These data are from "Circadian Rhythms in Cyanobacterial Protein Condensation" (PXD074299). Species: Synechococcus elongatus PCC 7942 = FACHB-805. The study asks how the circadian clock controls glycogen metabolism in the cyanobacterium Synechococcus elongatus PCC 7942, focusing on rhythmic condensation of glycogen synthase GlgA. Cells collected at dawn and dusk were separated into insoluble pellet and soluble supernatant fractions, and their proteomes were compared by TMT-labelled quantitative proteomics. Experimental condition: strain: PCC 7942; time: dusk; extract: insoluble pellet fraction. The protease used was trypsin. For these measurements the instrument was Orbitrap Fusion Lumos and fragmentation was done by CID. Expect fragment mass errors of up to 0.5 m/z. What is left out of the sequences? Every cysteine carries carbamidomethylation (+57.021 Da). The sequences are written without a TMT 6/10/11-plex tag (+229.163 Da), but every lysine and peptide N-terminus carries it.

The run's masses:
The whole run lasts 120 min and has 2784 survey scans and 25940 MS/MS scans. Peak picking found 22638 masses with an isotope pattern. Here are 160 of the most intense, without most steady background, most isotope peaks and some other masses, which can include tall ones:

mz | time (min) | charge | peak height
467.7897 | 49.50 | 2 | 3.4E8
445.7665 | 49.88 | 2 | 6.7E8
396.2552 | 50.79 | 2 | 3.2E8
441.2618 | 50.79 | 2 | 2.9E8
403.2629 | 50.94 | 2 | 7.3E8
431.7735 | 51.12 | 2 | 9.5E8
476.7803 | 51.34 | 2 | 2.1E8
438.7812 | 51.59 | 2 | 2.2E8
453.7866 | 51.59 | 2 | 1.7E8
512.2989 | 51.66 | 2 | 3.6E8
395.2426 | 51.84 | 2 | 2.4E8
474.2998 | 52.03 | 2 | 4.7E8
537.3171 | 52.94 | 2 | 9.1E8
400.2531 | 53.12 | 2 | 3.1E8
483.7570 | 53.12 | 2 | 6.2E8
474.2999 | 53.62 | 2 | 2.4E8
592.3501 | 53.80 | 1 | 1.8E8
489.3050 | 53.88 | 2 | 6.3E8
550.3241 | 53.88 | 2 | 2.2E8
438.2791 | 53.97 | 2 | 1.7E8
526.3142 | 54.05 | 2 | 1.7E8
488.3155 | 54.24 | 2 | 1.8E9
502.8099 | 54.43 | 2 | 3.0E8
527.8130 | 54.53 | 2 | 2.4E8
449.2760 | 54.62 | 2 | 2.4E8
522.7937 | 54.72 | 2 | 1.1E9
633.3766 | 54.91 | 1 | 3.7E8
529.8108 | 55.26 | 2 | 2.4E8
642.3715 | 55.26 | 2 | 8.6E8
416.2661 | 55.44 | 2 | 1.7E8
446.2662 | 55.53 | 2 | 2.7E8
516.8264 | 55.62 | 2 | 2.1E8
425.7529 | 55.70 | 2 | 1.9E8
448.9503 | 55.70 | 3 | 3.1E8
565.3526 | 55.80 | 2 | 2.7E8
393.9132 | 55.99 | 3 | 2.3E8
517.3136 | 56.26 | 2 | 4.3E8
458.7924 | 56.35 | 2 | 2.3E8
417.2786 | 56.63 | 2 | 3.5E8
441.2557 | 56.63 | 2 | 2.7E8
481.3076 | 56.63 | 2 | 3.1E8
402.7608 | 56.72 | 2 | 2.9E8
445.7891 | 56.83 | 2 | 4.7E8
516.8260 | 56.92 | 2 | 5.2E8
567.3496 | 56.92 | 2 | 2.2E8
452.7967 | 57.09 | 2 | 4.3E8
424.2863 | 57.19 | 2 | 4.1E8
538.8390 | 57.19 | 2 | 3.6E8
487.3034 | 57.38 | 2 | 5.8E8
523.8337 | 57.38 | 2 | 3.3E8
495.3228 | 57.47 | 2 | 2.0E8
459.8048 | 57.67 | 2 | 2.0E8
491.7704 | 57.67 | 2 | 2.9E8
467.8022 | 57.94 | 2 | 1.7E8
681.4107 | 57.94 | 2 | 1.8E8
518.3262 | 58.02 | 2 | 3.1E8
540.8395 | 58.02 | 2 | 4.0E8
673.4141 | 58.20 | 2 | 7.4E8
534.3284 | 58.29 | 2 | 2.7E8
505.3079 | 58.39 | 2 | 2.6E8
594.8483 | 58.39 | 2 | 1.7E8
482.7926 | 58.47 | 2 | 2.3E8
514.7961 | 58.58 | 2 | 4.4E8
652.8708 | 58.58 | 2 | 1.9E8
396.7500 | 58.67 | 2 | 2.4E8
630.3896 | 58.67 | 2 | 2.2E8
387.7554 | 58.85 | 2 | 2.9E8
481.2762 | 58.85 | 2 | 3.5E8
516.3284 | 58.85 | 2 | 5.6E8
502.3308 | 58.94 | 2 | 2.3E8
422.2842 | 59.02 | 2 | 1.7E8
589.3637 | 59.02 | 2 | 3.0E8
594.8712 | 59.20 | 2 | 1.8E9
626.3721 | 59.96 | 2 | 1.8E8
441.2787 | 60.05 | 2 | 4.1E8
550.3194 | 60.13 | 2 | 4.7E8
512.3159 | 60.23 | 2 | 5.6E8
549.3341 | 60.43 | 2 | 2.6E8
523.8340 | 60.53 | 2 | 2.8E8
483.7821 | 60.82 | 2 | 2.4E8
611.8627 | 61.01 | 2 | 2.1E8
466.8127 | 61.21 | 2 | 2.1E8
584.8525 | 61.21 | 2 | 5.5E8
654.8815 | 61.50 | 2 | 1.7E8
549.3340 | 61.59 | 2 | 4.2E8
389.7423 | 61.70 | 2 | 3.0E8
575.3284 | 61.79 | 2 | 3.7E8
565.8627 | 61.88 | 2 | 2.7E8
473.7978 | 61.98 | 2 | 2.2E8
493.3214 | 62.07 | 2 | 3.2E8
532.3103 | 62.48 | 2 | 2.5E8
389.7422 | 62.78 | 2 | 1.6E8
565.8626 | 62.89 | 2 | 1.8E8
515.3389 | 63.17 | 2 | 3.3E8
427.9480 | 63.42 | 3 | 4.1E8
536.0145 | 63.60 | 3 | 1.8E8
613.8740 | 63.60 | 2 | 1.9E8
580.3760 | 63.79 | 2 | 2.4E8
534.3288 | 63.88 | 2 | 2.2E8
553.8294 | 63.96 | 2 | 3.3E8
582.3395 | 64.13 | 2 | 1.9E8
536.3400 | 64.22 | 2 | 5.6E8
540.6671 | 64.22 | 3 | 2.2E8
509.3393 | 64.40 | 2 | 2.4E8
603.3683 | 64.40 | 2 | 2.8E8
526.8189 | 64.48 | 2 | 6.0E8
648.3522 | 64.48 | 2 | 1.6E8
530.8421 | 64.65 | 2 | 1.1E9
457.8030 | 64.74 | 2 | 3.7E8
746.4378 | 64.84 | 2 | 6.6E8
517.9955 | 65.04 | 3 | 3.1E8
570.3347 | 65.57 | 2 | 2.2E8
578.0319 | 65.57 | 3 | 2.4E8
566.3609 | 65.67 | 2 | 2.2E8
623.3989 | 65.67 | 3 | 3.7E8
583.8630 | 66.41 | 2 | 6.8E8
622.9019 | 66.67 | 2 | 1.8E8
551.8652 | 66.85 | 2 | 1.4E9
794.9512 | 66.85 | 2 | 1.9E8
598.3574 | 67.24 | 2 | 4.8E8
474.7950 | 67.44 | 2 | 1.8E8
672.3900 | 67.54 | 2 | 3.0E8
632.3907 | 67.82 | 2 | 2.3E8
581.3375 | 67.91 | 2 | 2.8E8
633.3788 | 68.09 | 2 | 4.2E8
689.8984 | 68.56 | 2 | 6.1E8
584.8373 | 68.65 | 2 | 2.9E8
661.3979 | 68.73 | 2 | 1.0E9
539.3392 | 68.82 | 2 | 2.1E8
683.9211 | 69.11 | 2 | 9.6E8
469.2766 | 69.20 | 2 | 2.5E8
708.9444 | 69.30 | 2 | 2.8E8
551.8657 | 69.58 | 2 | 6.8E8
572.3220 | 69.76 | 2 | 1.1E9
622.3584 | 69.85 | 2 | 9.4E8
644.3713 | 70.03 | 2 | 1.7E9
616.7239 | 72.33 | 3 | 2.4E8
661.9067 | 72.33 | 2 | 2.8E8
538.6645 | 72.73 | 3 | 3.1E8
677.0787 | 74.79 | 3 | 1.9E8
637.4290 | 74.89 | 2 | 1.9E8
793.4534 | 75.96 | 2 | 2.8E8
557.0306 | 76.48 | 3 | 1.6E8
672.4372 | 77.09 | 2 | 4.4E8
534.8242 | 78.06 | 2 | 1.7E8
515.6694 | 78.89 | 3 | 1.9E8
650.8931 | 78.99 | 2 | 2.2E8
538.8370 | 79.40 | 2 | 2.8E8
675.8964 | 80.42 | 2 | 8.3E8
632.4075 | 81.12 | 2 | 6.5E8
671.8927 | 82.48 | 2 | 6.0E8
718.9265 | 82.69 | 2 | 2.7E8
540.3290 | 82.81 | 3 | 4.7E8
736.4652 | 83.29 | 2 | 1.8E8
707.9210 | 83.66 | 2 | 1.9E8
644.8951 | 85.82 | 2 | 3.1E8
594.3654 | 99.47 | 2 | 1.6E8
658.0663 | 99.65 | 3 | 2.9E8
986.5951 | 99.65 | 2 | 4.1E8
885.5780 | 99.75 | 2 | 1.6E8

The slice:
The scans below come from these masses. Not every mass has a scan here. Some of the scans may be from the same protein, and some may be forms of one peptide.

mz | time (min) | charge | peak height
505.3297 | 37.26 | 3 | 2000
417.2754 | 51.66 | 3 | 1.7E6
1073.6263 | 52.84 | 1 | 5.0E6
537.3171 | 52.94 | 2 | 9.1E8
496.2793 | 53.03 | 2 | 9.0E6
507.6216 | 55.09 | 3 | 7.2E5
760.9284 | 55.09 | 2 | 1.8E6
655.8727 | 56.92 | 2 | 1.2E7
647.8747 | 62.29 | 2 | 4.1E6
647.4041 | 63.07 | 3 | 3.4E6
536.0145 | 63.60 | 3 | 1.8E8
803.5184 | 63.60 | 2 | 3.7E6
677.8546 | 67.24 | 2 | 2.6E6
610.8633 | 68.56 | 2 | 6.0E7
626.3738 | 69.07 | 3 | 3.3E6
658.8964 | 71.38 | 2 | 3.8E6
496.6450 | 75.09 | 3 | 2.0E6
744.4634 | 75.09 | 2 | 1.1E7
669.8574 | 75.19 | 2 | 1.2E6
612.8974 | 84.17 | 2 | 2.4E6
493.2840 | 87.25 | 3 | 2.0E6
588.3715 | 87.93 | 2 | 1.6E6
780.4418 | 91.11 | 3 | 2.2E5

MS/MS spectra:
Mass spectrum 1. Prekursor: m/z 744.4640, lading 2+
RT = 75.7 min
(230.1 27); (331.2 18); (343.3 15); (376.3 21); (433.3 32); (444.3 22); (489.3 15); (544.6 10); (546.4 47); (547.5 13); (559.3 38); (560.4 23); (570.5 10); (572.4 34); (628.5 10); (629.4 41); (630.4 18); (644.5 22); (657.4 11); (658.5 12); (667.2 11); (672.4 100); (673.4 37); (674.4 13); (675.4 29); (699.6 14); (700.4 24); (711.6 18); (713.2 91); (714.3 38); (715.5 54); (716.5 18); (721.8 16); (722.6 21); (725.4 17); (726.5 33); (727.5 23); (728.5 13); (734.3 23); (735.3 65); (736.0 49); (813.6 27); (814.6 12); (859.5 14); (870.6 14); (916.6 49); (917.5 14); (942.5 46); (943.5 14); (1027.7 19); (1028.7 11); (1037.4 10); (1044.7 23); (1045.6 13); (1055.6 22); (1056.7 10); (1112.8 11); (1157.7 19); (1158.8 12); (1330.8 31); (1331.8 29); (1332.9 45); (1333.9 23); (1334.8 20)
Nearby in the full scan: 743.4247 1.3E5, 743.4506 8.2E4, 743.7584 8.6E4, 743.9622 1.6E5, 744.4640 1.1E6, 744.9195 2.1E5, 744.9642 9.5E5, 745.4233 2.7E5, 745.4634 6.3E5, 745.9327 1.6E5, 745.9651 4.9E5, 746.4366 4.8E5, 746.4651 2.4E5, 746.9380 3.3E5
Interpreted peaks: 376.3 = y1 +K, 433.3 = y2 +G, 546.4 = y3 +L, 675.4 = y4 +E, 859.5 = y6 +LA, 916.6 = y7 +G, 1044.7 = y8 +Q, 1157.7 = y9 +I, 331.2 = b1 +T, 444.3 = b2 +I, 572.4 = b3 +Q, 629.4 = b4 +G, 813.6 = b6 +LA, 942.5 = b7 +E, 1055.6 = b8 +L, 1112.8 = b9 +G, 657.4 = y4-H2O, 658.5 = y4-NH3, 725.4 = b5-NH3, 1027.7 = a8 or y8-NH3, 735.3 = precursor-H2O^2, 547.5 = y3 isotope, 630.4 = b4 isotope, 814.6 = b6 isotope, 917.5 = y7 isotope, 943.5 = b7 isotope, 1045.6 = y8 isotope, 1056.7 = b8 isotope, 1158.8 = y9 isotope
Suggested sequence: TIQGLAELGK
Probability: 99%
Source protein: Protein splicing (Intein) site (Synpcc7942_1609, Q31MT0)

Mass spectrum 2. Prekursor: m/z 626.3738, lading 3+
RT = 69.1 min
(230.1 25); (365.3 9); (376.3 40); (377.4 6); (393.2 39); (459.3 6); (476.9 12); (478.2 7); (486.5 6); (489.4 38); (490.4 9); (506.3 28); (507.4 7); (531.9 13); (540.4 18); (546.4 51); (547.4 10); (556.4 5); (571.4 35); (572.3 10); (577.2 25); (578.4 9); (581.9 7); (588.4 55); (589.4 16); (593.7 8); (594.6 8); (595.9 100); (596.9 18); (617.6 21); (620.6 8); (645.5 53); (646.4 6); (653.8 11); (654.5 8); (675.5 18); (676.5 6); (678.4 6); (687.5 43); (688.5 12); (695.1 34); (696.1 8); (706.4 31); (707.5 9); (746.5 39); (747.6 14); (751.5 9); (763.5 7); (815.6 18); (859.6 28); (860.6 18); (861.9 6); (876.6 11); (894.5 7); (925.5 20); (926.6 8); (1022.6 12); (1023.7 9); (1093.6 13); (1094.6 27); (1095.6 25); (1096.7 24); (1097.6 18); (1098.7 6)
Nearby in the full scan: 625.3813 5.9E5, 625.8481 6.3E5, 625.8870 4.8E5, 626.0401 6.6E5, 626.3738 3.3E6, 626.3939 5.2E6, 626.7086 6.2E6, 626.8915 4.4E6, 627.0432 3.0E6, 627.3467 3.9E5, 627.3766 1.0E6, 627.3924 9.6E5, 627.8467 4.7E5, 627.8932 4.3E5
Interpreted peaks: 376.3 = y1 +K, 489.4 = y2 +L, 588.4 = y3 +V, 687.5 = y4 +V, 815.6 = y5 +Q, 476.9 = y6^2 +H, 653.8 = y9^2 +PPC, 571.4 = b3 +DLL, 925.5 = b6 +PPC, 531.9 = b7^2 +H, 595.9 = b8^2 +Q, 645.5 = b9^2 +V, 695.1 = b10^2 +V, 751.5 = b11^2 +L, 620.6 = precursor-H2O^3, 377.4 = y1 isotope, 490.4 = y2 isotope, 572.3 = b3 isotope, 589.4 = y3 isotope, 688.5 = y4 isotope, 926.6 = b6 isotope
Suggested sequence: DLLPPCHQVVLK
Probability: 99%
Source protein: 3-octaprenyl-4hydroxybenzoate decarboxylase (Synpcc7942_2588, Q31K01)

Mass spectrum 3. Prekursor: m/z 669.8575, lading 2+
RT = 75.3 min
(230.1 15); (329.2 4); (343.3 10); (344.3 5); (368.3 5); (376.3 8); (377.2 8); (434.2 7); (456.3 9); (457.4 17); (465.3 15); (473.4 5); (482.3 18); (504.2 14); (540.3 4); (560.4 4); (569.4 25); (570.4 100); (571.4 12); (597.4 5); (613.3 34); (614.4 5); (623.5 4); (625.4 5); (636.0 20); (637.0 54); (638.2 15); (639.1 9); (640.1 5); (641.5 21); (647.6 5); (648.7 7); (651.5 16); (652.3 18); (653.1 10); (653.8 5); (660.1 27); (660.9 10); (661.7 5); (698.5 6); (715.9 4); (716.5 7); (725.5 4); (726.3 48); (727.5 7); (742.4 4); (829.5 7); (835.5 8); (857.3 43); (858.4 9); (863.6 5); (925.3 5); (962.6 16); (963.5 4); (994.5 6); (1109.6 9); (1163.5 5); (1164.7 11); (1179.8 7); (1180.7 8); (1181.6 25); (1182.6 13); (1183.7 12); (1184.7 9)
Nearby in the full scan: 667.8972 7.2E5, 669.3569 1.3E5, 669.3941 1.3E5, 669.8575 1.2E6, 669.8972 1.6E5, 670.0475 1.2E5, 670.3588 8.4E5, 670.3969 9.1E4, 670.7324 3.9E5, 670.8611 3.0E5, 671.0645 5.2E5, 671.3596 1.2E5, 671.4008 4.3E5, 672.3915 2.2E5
Interpreted peaks: 482.3 = y4, 613.3 = y5 +M, 742.4 = y6 +E, 962.6 = y8 +GY, 434.2 = b2 +FG, 597.4 = b3 +Y, 726.3 = b4 +E, 857.3 = b5 +M, 1164.7 = b8 +PPI, 368.3 = y3-NH3, 465.3 = y4-NH3, 725.5 = y6-NH3, 569.4 = a3, 698.5 = a4, 660.9 = precursor-H2O^2, 614.4 = y5 isotope, 727.5 = b4 isotope, 858.4 = b5 isotope, 963.5 = y8 isotope
Suggested sequence: FGYEMPPIR
Probability: 99%
Source protein: 3-octaprenyl-4hydroxybenzoate decarboxylase (Synpcc7942_2588, Q31K01)

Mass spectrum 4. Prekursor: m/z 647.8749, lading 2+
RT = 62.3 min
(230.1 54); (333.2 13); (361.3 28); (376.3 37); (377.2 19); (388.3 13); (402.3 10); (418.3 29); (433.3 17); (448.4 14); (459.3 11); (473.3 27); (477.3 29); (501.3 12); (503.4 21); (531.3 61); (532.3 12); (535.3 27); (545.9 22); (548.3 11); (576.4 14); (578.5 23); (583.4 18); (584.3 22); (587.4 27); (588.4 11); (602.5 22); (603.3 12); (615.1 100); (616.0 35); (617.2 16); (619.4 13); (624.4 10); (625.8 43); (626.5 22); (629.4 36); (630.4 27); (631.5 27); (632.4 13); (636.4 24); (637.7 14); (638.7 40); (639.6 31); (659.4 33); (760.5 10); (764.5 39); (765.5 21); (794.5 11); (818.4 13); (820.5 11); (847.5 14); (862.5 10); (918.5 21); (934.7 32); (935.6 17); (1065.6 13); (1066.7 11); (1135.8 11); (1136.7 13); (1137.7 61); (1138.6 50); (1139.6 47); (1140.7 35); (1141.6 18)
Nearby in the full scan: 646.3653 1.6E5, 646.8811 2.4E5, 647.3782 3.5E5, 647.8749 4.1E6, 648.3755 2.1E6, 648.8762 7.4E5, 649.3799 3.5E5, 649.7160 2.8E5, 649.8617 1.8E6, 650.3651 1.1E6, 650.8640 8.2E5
Interpreted peaks: 376.3 = y1 +K, 477.3 = y2 +T, 578.5 = y3 +T, 764.5 = y5 +DA, 934.7 = y7 +GI, 361.3 = b1 +M, 418.3 = b2 +G, 531.3 = b3 +I, 818.4 = b6 +DAT, 631.5 = y4-H2O, 333.2 = a1, 503.4 = a3, 638.7 = precursor-H2O^2, 532.3 = b3 isotope, 765.5 = y5 isotope, 935.6 = y7 isotope
Suggested sequence: MGIDATTK
Probability: 99%
Source protein: 3-octaprenyl-4hydroxybenzoate decarboxylase (Synpcc7942_2588, Q31K01)

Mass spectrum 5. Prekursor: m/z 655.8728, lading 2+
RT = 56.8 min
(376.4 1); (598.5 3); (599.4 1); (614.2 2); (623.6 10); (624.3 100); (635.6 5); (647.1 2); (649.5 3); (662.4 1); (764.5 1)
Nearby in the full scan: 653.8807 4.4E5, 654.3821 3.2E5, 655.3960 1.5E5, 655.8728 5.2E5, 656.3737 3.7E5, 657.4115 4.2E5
Interpreted peaks: 376.4 = y1 +K, 649.5 = y4 +ATT, 662.4 = b4
Suggested sequence: M(ox)GIDATTK
Probability: 90%
Source protein: 3-octaprenyl-4hydroxybenzoate decarboxylase (Synpcc7942_2588, Q31K01)

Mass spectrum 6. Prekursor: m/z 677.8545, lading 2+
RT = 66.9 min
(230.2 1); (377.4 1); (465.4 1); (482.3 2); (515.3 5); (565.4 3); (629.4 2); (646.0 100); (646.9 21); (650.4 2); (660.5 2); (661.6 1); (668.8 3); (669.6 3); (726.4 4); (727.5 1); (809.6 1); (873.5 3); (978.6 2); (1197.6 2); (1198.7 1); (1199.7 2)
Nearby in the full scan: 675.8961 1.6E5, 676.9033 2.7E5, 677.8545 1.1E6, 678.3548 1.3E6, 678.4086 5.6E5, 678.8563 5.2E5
Relative to scan 3, this peptide measures about 15.99 Da heavier. The peaks in common include that scan's b4. Moved by the same mass: that scan's b5 to 873.5, y8 to 978.6.
Interpreted peaks: 978.6 = y8, 726.4 = b4, 873.5 = b5 +M(ox), 668.8 = precursor-H2O^2, 727.5 = b4 isotope
Suggested sequence: FGYEM(ox)PPIR
Probability: 90%
Source protein: 3-octaprenyl-4hydroxybenzoate decarboxylase (Synpcc7942_2588, Q31K01)

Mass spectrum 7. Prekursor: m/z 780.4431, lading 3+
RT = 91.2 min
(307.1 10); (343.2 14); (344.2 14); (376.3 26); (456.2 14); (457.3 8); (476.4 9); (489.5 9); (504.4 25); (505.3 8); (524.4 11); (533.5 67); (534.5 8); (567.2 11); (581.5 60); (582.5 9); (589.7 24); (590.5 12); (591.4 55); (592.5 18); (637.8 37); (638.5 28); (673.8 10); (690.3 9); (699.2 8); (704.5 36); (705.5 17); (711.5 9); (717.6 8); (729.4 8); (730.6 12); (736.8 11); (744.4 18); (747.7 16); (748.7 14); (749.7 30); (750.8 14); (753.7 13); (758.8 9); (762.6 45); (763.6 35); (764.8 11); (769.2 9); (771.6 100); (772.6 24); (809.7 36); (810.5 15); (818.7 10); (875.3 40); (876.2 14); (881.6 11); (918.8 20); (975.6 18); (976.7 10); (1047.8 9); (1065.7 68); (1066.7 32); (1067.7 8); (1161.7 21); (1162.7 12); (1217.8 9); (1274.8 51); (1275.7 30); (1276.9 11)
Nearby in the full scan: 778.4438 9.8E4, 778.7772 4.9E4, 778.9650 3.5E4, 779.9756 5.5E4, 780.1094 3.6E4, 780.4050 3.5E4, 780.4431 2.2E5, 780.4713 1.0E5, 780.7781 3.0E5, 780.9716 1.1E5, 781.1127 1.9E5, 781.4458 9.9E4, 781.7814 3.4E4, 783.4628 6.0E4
Interpreted peaks: 376.3 = y1 +K, 504.4 = y2 +Q, 591.4 = y3 +S, 704.5 = y4 +I, 1065.7 = y7 +PTY, 533.5 = y7^2, 711.5 = y10^2 +GWL, 476.4 = b2 +FV, 717.6 = b4 +LQ, 975.6 = b7 +NSG, 1161.7 = b8 +W, 581.5 = b8^2, 1274.8 = b9 +L, 637.8 = b9^2, 818.7 = b12^2 +PTY, 875.3 = b13^2 +I, 918.8 = b14^2 +S, 809.7 = b12-H2O^2, 505.3 = y2 isotope, 592.5 = y3 isotope, 705.5 = y4 isotope, 976.7 = b7 isotope, 1066.7 = y7 isotope, 1162.7 = b8 isotope, 1275.7 = b9 isotope
Suggested sequence: FVLQNSGWLPTYISQK
Probability: 99%
Source protein: Peptidase M14, carboxypeptidase A (SEC0015, Q8KPU3)

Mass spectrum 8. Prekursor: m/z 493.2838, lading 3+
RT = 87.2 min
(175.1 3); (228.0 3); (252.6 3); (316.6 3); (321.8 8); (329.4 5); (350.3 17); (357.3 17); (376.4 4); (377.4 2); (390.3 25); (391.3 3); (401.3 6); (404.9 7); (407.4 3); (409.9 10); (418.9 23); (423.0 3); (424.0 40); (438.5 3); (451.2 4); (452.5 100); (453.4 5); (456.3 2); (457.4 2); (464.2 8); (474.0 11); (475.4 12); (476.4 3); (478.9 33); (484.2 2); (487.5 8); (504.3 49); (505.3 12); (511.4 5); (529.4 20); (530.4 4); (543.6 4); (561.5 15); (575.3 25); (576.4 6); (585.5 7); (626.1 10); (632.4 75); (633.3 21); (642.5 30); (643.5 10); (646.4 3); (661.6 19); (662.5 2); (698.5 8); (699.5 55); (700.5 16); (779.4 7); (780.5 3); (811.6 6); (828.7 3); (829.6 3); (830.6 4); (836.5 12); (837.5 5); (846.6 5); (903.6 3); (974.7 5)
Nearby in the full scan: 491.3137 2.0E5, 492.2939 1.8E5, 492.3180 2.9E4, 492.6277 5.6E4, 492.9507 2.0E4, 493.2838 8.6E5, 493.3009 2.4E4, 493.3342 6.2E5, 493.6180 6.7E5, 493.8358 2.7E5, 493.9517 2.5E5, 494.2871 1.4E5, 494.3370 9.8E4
Interpreted peaks: 175.1 = y1 +R, 357.3 = y3 +E(-h2o)A, 504.3 = y4 +F, 575.3 = y5 +A, 632.4 = y6 +G, 316.6 = y6^2, 779.4 = y7 +F, 390.3 = y7^2, 836.5 = y8 +G, 418.9 = y8^2, 475.4 = y9^2 +L, 329.4 = b1 +V, 529.4 = b3 +SI, 642.5 = b4 +L, 699.5 = b5 +G, 350.3 = b5^2, 846.6 = b6 +F, 424.0 = b6^2, 903.6 = b7 +G, 452.5 = b7^2, 974.7 = b8 +A, 561.5 = b9^2 +F, 409.9 = y8-H2O^2, 511.4 = b3-H2O, 478.9 = b8-H2O^2, 487.5 = precursor-H2O^3, 505.3 = y4 isotope, 530.4 = b3 isotope, 576.4 = y5 isotope, 633.3 = y6 isotope, 643.5 = b4 isotope, 700.5 = b5 isotope, 780.5 = y7 isotope, 837.5 = y8 isotope
Suggested sequence: VSILGFGAFE(-h2o)AR
Probability: 70%
Source protein: Bacterial nucleoid protein Hbs (Synpcc7942_2248, Q31KZ1), if the peptide is right

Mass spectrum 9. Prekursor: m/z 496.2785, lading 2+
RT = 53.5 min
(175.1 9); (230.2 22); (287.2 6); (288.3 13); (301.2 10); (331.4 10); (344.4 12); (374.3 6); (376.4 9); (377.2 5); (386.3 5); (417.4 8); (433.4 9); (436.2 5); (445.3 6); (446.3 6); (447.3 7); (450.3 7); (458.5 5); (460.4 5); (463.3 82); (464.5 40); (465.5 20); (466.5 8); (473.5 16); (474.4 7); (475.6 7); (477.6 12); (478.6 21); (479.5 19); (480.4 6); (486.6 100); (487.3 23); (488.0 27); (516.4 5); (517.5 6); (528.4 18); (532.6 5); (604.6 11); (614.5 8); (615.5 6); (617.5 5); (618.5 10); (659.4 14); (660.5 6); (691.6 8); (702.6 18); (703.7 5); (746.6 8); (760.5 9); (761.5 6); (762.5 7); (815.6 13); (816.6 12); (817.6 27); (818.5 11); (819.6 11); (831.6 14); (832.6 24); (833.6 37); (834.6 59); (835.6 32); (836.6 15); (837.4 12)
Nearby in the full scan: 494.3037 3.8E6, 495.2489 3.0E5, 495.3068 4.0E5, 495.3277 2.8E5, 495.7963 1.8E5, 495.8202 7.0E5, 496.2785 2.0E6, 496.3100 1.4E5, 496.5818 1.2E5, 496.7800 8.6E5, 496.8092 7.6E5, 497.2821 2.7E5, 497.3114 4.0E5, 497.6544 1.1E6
Interpreted peaks: 175.1 = y1 +R, 374.3 = y3 +QA, 528.4 = y5 +PG, 691.6 = y6 +Y, 301.2 = b1 +A, 618.5 = b4 +YPG, 746.6 = b5 +Q, 817.6 = b6 +A, 487.3 = precursor-H2O^2, 818.5 = b6 isotope
Suggested sequence: AYPGQAR
Probability: 95%
Source protein: 3-octaprenyl-4hydroxybenzoate decarboxylase (Synpcc7942_2588, Q31K01)

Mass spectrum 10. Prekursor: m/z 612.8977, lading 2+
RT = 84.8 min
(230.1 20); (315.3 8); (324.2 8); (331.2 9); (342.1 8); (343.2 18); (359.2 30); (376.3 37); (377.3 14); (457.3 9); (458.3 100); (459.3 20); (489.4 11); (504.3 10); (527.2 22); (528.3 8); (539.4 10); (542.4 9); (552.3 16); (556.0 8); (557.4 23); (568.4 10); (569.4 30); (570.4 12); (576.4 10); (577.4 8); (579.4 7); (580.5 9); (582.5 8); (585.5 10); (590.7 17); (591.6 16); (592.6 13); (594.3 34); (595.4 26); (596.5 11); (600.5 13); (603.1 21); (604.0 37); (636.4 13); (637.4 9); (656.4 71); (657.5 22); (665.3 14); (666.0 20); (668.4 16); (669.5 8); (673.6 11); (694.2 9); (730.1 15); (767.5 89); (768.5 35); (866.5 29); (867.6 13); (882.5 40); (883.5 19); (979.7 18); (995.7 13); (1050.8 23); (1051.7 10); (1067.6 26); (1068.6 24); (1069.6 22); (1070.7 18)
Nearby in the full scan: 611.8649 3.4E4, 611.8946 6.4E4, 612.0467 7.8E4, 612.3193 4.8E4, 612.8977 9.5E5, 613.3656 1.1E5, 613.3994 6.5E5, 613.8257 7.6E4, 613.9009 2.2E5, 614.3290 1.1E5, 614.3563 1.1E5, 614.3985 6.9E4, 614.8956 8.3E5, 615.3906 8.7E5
Interpreted peaks: 359.2 = y3 +LAR, 569.4 = y5 +PL, 668.4 = y6 +V, 767.5 = y7 +V, 882.5 = y8 +D, 343.2 = b1 +L, 458.3 = b2 +D, 557.4 = b3 +V, 656.4 = b4 +V, 866.5 = b6 +PL, 979.7 = b7 +L, 1050.8 = b8 +A, 342.1 = y3-NH3, 552.3 = y5-NH3, 539.4 = b3-H2O, 315.3 = a1, 604.0 = precursor-H2O^2, 459.3 = b2 isotope, 570.4 = y5 isotope, 657.5 = b4 isotope, 669.5 = y6 isotope, 768.5 = y7 isotope, 867.6 = b6 isotope, 883.5 = y8 isotope, 1051.7 = b8 isotope
Suggested sequence: LDVVPLLAR
Probability: 99%
Source protein: Thiamine-monophosphate kinase (thiL, Q54757)

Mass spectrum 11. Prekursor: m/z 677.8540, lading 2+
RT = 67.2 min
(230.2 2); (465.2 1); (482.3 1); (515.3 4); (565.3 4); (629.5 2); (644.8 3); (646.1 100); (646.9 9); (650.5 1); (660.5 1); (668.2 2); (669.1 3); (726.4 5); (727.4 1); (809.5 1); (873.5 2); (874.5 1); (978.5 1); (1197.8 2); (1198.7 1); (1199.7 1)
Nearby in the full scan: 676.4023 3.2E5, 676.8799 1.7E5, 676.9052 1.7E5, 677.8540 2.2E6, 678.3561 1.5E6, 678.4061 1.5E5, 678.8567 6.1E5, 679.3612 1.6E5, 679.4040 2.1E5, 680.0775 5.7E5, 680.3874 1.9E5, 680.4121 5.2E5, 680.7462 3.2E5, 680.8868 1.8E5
Interpreted peaks: 726.4 = b4, 873.5 = b5 +M(ox), 669.1 = precursor-H2O^2, 727.4 = b4 isotope, 874.5 = b5 isotope
Suggested sequence: FGYEM(ox)PPIR
Probability: 90%
Source protein: 3-octaprenyl-4hydroxybenzoate decarboxylase (Synpcc7942_2588, Q31K01)

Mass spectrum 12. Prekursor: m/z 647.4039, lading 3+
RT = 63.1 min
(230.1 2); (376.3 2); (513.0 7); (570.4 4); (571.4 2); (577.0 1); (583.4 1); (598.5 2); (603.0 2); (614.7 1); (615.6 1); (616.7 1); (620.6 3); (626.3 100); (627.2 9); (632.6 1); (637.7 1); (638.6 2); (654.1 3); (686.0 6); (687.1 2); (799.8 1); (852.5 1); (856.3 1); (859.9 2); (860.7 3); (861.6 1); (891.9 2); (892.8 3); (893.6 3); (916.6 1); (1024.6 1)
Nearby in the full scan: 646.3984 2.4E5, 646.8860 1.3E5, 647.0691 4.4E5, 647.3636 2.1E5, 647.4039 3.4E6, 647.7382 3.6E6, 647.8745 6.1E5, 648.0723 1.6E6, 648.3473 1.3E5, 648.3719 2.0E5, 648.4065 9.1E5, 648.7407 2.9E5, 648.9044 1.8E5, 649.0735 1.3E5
Interpreted peaks: 570.4 = y3 +PPK, 513.0 = y5^2 +PK, 686.0 = b8^2, 571.4 = y3 isotope
Suggested sequence: LGM(ox)LQQPKPPK
Probability: 90%
Source protein: 3-octaprenyl-4hydroxybenzoate decarboxylase (Synpcc7942_2588, Q31K01)

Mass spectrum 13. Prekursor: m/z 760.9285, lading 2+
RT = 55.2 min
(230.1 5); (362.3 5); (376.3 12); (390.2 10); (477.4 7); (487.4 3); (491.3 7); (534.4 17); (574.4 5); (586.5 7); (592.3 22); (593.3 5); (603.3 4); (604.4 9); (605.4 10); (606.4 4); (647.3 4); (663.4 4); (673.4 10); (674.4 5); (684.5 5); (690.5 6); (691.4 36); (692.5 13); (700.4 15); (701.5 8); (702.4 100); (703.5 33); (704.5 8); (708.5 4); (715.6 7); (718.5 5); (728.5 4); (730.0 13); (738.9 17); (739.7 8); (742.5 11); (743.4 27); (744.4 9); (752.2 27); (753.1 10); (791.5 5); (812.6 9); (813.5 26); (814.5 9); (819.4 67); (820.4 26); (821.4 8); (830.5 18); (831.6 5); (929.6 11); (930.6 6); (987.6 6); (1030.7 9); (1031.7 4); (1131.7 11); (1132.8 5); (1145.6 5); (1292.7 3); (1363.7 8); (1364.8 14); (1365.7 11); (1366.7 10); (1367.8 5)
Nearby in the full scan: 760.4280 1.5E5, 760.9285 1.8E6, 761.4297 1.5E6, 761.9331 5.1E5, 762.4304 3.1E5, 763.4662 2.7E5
Interpreted peaks: 376.3 = y1 +K, 477.4 = y2 +T, 534.4 = y3 +G, 605.4 = y4 +A, 702.4 = y5 +P, 830.5 = y6 +Q, 929.6 = y7 +V, 1030.7 = y8 +T, 1131.7 = y9 +T, 390.2 = b1 +C, 491.3 = b2 +T, 592.3 = b3 +T, 691.4 = b4 +V, 819.4 = b5 +Q, 987.6 = b7 +PA, 1145.6 = b9 +GT, 684.5 = y5-H2O, 812.6 = y6-H2O, 813.5 = y6-NH3, 574.4 = b3-H2O, 673.4 = b4-H2O, 362.3 = a1, 663.4 = a4, 791.5 = a5, 752.2 = precursor-H2O^2, 593.3 = b3 isotope, 606.4 = y4 isotope, 692.5 = b4 isotope, 703.5 = y5 isotope, 814.5 = y6-NH3 isotope, 820.4 = b5 isotope, 831.6 = y6 isotope, 930.6 = y7 isotope, 1031.7 = y8 isotope, 1132.8 = y9 isotope
Suggested sequence: CTTVQPAGTK
Probability: 99%
Source protein: Protein splicing (Intein) site (Synpcc7942_1609, Q31MT0)

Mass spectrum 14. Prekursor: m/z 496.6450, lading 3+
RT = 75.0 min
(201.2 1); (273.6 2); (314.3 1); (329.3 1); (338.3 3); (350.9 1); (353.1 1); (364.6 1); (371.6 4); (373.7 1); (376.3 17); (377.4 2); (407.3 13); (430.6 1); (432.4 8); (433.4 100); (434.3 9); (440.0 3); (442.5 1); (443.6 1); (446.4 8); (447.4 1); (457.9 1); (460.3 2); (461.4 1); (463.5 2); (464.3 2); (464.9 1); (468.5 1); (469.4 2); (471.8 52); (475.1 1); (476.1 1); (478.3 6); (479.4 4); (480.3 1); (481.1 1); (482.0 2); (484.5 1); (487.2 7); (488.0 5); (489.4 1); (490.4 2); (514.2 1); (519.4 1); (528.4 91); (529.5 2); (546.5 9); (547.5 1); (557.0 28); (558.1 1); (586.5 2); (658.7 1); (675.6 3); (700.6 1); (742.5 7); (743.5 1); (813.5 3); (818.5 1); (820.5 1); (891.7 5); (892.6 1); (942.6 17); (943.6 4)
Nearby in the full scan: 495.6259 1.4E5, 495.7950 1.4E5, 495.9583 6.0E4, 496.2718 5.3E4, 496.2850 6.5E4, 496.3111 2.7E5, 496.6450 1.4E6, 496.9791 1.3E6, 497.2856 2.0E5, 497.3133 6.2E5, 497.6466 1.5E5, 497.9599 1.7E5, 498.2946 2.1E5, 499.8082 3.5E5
The same neutral mass as scan 1, at another charge. Recurring here: scan 1's b6, b7, y1, y2, y3 and y4.
Interpreted peaks: 376.3 = y1 +K, 433.4 = y2 +G, 546.5 = y3 +L, 675.6 = y4 +E, 338.3 = y4^2, 742.5 = b5, 813.5 = b6 +A, 407.3 = b6^2, 942.6 = b7 +E, 471.8 = b7^2, 557.0 = b9^2 +LG, 528.4 = b8^2 or y3-H2O, 377.4 = y1 isotope, 434.3 = y2 isotope, 547.5 = y3 isotope, 743.5 = b5 isotope, 943.6 = b7 isotope
Suggested sequence: TIQGLAELGK
Probability: 99%
Source protein: Protein splicing (Intein) site (Synpcc7942_1609, Q31MT0)

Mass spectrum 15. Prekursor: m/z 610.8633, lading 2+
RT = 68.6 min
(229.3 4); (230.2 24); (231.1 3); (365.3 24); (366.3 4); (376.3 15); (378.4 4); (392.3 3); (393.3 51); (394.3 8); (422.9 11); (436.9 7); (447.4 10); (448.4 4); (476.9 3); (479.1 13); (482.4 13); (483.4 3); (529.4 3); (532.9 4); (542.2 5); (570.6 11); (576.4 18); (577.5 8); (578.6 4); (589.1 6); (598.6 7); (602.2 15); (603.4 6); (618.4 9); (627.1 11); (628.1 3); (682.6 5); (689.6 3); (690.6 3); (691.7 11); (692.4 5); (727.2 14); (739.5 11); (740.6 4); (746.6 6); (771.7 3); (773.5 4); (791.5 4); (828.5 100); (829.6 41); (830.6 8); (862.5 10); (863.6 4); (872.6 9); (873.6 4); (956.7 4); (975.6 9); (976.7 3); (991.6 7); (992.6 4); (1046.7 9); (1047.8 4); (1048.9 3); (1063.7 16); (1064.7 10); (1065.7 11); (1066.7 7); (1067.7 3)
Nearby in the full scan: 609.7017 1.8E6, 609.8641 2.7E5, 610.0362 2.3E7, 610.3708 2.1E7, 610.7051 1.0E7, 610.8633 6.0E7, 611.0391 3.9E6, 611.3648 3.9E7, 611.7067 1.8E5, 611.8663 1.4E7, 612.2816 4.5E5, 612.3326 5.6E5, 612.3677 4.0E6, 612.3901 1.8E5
Interpreted peaks: 618.4 = y6, 828.5 = y8 +PL, 393.3 = b1 +Y, 603.4 = b3 +PL, 791.5 = b5 +ST, 862.5 = b6 +A, 975.6 = b7 +L, 1046.7 = b8 +A, 773.5 = b5-H2O, 365.3 = a1, 602.2 = precursor-H2O^2, 394.3 = b1 isotope, 829.6 = y8 isotope, 863.6 = b6 isotope, 976.7 = b7 isotope, 1047.8 = b8 isotope
Suggested sequence: YPLSTALAR
Probability: 99%
Source protein: Argininosuccinate synthase (argG, Q31SC8)

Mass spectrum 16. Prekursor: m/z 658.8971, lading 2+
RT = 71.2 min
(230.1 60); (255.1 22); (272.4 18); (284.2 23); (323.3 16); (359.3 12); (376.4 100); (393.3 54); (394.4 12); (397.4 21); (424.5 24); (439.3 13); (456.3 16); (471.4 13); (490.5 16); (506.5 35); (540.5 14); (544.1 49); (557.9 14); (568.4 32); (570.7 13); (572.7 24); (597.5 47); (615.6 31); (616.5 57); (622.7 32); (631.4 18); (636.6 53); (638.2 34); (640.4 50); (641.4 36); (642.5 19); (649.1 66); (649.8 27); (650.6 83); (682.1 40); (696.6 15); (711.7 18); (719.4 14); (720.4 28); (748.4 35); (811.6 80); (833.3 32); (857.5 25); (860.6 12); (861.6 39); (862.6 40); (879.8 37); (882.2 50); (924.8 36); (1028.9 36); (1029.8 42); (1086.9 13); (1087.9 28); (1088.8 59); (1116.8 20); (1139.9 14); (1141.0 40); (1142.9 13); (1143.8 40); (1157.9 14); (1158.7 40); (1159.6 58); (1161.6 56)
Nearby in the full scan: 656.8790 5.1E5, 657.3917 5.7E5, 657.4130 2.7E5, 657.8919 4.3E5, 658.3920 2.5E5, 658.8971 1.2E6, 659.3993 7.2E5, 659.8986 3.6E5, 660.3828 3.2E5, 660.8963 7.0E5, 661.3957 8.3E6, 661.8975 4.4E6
Interpreted peaks: 359.3 = y3 +AIR, 456.3 = y4 +P, 811.6 = y7 +NQL, 924.8 = y8 +I, 393.3 = b1 +Y, 506.5 = b2 +I, 748.4 = b4 +NQ, 861.6 = b5 +L, 1029.8 = b7 +PA, 1142.9 = b8 +I, 439.3 = y4-NH3, 649.8 = precursor-H2O^2, 394.4 = b1 isotope
Suggested sequence: YINQLPAIR
Probability: 99%
Source protein: Protein splicing (Intein) site (Synpcc7942_1609, Q31MT0)

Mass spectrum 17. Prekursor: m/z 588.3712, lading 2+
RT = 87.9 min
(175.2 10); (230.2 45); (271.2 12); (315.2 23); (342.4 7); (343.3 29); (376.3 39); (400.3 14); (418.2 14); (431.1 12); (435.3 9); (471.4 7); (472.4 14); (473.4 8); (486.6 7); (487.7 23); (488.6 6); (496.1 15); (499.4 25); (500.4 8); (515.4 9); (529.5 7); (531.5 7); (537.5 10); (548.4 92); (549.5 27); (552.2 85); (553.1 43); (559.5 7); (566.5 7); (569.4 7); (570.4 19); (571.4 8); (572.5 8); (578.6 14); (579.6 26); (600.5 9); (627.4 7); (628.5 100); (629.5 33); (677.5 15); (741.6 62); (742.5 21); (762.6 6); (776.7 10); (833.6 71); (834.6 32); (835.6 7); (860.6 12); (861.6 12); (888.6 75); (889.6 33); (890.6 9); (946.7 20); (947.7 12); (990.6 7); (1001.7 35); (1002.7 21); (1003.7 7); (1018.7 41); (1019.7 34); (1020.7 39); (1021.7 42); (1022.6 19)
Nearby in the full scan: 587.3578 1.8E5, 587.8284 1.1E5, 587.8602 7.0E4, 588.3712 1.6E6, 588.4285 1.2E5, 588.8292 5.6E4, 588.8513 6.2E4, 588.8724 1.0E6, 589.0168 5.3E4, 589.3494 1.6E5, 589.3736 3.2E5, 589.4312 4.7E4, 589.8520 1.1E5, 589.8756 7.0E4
Interpreted peaks: 175.2 = y1 +R, 435.3 = y3 +FL, 548.4 = y4 +L, 677.5 = y5 +E, 776.7 = y6 +V, 833.6 = y7 +G, 343.3 = b1 +L, 400.3 = b2 +G, 499.4 = b3 +V, 628.5 = b4 +E, 741.6 = b5 +L, 888.6 = b6 +F, 1001.7 = b7 +L, 271.2 = y2-NH3, 531.5 = y4-NH3, 471.4 = a3, 600.5 = a4, 860.6 = a6, 579.6 = precursor-H2O^2, 500.4 = b3 isotope, 549.5 = y4 isotope, 629.5 = b4 isotope, 742.5 = b5 isotope, 834.6 = y7 isotope, 889.6 = b6 isotope, 1002.7 = b7 isotope
Suggested sequence: LGVELFLR
Probability: 99%
Source protein: Peptidase M20D, amidohydrolase (Synpcc7942_0256, Q31RN1)

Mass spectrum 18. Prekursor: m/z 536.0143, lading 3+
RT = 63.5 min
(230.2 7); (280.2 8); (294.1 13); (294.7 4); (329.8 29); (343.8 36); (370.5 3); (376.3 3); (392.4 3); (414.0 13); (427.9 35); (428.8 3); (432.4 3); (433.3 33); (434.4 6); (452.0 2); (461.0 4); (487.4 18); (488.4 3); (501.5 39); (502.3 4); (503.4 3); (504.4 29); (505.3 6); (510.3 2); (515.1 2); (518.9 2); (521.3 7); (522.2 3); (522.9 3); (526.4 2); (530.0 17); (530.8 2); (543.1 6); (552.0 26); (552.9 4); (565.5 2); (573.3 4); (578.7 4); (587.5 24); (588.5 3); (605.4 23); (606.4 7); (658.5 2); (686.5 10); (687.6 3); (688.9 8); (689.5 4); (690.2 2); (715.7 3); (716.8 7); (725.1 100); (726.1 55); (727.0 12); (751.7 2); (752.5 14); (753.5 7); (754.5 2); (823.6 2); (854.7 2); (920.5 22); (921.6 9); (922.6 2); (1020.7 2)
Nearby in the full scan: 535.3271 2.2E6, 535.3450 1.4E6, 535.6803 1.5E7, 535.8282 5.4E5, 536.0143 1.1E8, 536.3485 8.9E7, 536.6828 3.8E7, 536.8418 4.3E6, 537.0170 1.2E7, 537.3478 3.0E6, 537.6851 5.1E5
Interpreted peaks: 376.3 = y1 +K, 433.3 = y2 +G, 504.4 = y3 +A, 605.4 = y4 +T, 752.5 = y5 +F, 823.6 = y6 +A, 920.5 = y7 +P, 461.0 = y7^2, 686.5 = b2 +KV, 343.8 = b2^2, 392.4 = b3^2 +P, 854.7 = b4 +A, 427.9 = b4^2, 501.5 = b5^2 +F, 552.0 = b6^2 +T, 658.5 = a2, 294.1 = b1^2 or y4-H2O^2, 587.5 = b1 or b7^2, 530.0 = precursor-H2O^3, 434.4 = y2 isotope, 505.3 = y3 isotope, 606.4 = y4 isotope, 687.6 = b2 isotope, 753.5 = y5 isotope, 921.6 = y7 isotope
Suggested sequence: KVPAFTAGK
Probability: 99%
Source protein: Bacterial nucleoid protein Hbs (Synpcc7942_2248, Q31KZ1)

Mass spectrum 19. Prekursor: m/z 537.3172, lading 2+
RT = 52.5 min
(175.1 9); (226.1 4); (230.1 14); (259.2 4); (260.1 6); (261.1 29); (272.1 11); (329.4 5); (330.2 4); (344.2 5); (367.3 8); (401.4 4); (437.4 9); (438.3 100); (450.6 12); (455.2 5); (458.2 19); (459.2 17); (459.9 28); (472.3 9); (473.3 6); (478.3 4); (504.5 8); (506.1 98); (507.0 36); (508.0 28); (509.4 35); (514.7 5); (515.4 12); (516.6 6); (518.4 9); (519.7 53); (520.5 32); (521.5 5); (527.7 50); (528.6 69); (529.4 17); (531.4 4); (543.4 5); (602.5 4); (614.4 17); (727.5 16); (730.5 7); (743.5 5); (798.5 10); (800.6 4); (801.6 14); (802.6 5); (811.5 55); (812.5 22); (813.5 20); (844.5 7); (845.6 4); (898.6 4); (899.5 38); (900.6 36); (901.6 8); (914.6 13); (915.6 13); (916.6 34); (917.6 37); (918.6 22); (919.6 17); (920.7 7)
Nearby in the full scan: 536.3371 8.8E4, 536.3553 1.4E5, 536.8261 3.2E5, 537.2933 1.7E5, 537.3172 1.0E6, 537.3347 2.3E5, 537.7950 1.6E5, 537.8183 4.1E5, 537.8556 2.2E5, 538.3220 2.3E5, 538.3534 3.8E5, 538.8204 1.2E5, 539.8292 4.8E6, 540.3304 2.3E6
Interpreted peaks: 175.1 = y1 +R, 531.4 = y5, 602.5 = y6 +A, 730.5 = y7 +Q, 344.2 = b1 +N, 472.3 = b2 +Q, 543.4 = b3 +A, 614.4 = b4 +A, 727.5 = b5 +I, 798.5 = b6 +A, 899.5 = b7 +T, 259.2 = y2-NH3, 455.2 = b2-NH3, 515.4 = a3, 528.6 = precursor-H2O^2
Suggested sequence: NQAAIATR
Probability: 99%
Source protein: Circadian phase modifier (cpmA, Q9WWQ0)

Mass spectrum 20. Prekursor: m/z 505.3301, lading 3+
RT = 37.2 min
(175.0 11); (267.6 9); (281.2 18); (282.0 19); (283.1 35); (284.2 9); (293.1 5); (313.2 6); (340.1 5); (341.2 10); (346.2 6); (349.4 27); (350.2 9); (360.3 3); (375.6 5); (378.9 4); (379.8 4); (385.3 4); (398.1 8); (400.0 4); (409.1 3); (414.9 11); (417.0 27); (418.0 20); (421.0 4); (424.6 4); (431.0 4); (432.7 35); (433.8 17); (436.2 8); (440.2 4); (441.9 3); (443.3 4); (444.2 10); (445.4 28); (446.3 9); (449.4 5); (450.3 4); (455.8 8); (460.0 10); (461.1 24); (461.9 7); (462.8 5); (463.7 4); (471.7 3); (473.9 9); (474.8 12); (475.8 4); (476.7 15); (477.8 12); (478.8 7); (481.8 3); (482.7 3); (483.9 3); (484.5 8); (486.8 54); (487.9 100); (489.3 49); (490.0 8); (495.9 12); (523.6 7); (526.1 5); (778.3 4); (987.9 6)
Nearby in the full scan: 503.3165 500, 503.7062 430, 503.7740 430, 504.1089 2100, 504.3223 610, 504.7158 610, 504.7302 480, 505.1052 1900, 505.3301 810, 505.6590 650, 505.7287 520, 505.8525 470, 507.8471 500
Interpreted peaks: nothing assigned
Suggested sequence: no reliable match

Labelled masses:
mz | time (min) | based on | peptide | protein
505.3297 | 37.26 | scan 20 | not assigned | -
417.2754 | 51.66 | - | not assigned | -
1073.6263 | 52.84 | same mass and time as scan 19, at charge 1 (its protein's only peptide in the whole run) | NQAAIATR | cpmA (rests on one peptide)
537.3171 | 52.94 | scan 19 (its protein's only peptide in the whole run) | NQAAIATR | cpmA (rests on one peptide)
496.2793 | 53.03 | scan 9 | AYPGQAR | 3-octaprenyl-4hydroxybenzoate decarboxylase (Q31K01)
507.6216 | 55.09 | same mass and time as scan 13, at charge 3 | CTTVQPAGTK | Protein splicing (Intein) site (Q31MT0)
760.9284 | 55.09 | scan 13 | CTTVQPAGTK | Protein splicing (Intein) site (Q31MT0)
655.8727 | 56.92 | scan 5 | M(ox)GIDATTK | 3-octaprenyl-4hydroxybenzoate decarboxylase (Q31K01)
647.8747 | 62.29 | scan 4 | MGIDATTK | 3-octaprenyl-4hydroxybenzoate decarboxylase (Q31K01)
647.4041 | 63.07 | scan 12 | LGM(ox)LQQPKPPK | 3-octaprenyl-4hydroxybenzoate decarboxylase (Q31K01)
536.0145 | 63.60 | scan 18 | KVPAFTAGK | Bacterial nucleoid protein Hbs (Q31KZ1)
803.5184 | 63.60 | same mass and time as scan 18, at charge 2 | KVPAFTAGK | Bacterial nucleoid protein Hbs (Q31KZ1)
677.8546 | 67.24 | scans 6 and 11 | FGYEM(ox)PPIR | 3-octaprenyl-4hydroxybenzoate decarboxylase (Q31K01)
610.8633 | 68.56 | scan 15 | YPLSTALAR | argG
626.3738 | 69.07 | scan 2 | DLLPPCHQVVLK | 3-octaprenyl-4hydroxybenzoate decarboxylase (Q31K01)
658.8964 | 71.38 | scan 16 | YINQLPAIR | Protein splicing (Intein) site (Q31MT0)
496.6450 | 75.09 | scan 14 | TIQGLAELGK | Protein splicing (Intein) site (Q31MT0)
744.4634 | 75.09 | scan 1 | TIQGLAELGK | Protein splicing (Intein) site (Q31MT0)
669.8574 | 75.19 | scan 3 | FGYEMPPIR | 3-octaprenyl-4hydroxybenzoate decarboxylase (Q31K01)
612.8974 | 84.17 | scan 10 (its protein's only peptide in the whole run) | LDVVPLLAR | thiL (rests on one peptide)
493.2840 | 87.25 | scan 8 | VSILGFGAFE(-h2o)AR (uncertain) | Bacterial nucleoid protein Hbs (Q31KZ1), if the peptide is right
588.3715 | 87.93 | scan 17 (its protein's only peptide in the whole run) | LGVELFLR | Peptidase M20D, amidohydrolase (Q31RN1) (rests on one peptide)
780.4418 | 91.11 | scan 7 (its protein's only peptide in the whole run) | FVLQNSGWLPTYISQK | Peptidase M14, carboxypeptidase A (Q8KPU3) (rests on one peptide)

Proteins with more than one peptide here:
- Scans 1, 13, 14 and 16: 3 peptides of Protein splicing (Intein) site (Synpcc7942_1609, Q31MT0). These scans cover residues 47-56, 133-141 and 912-921 of its 1137 residues.
- Scans 2, 3, 4, 5, 6, 9, 11 and 12: 5 peptides of 3-octaprenyl-4hydroxybenzoate decarboxylase (Synpcc7942_2588, Q31K01). These scans cover residues 88-98, 121-132, 367-373, 445-452 and 497-505 of its 506 residues.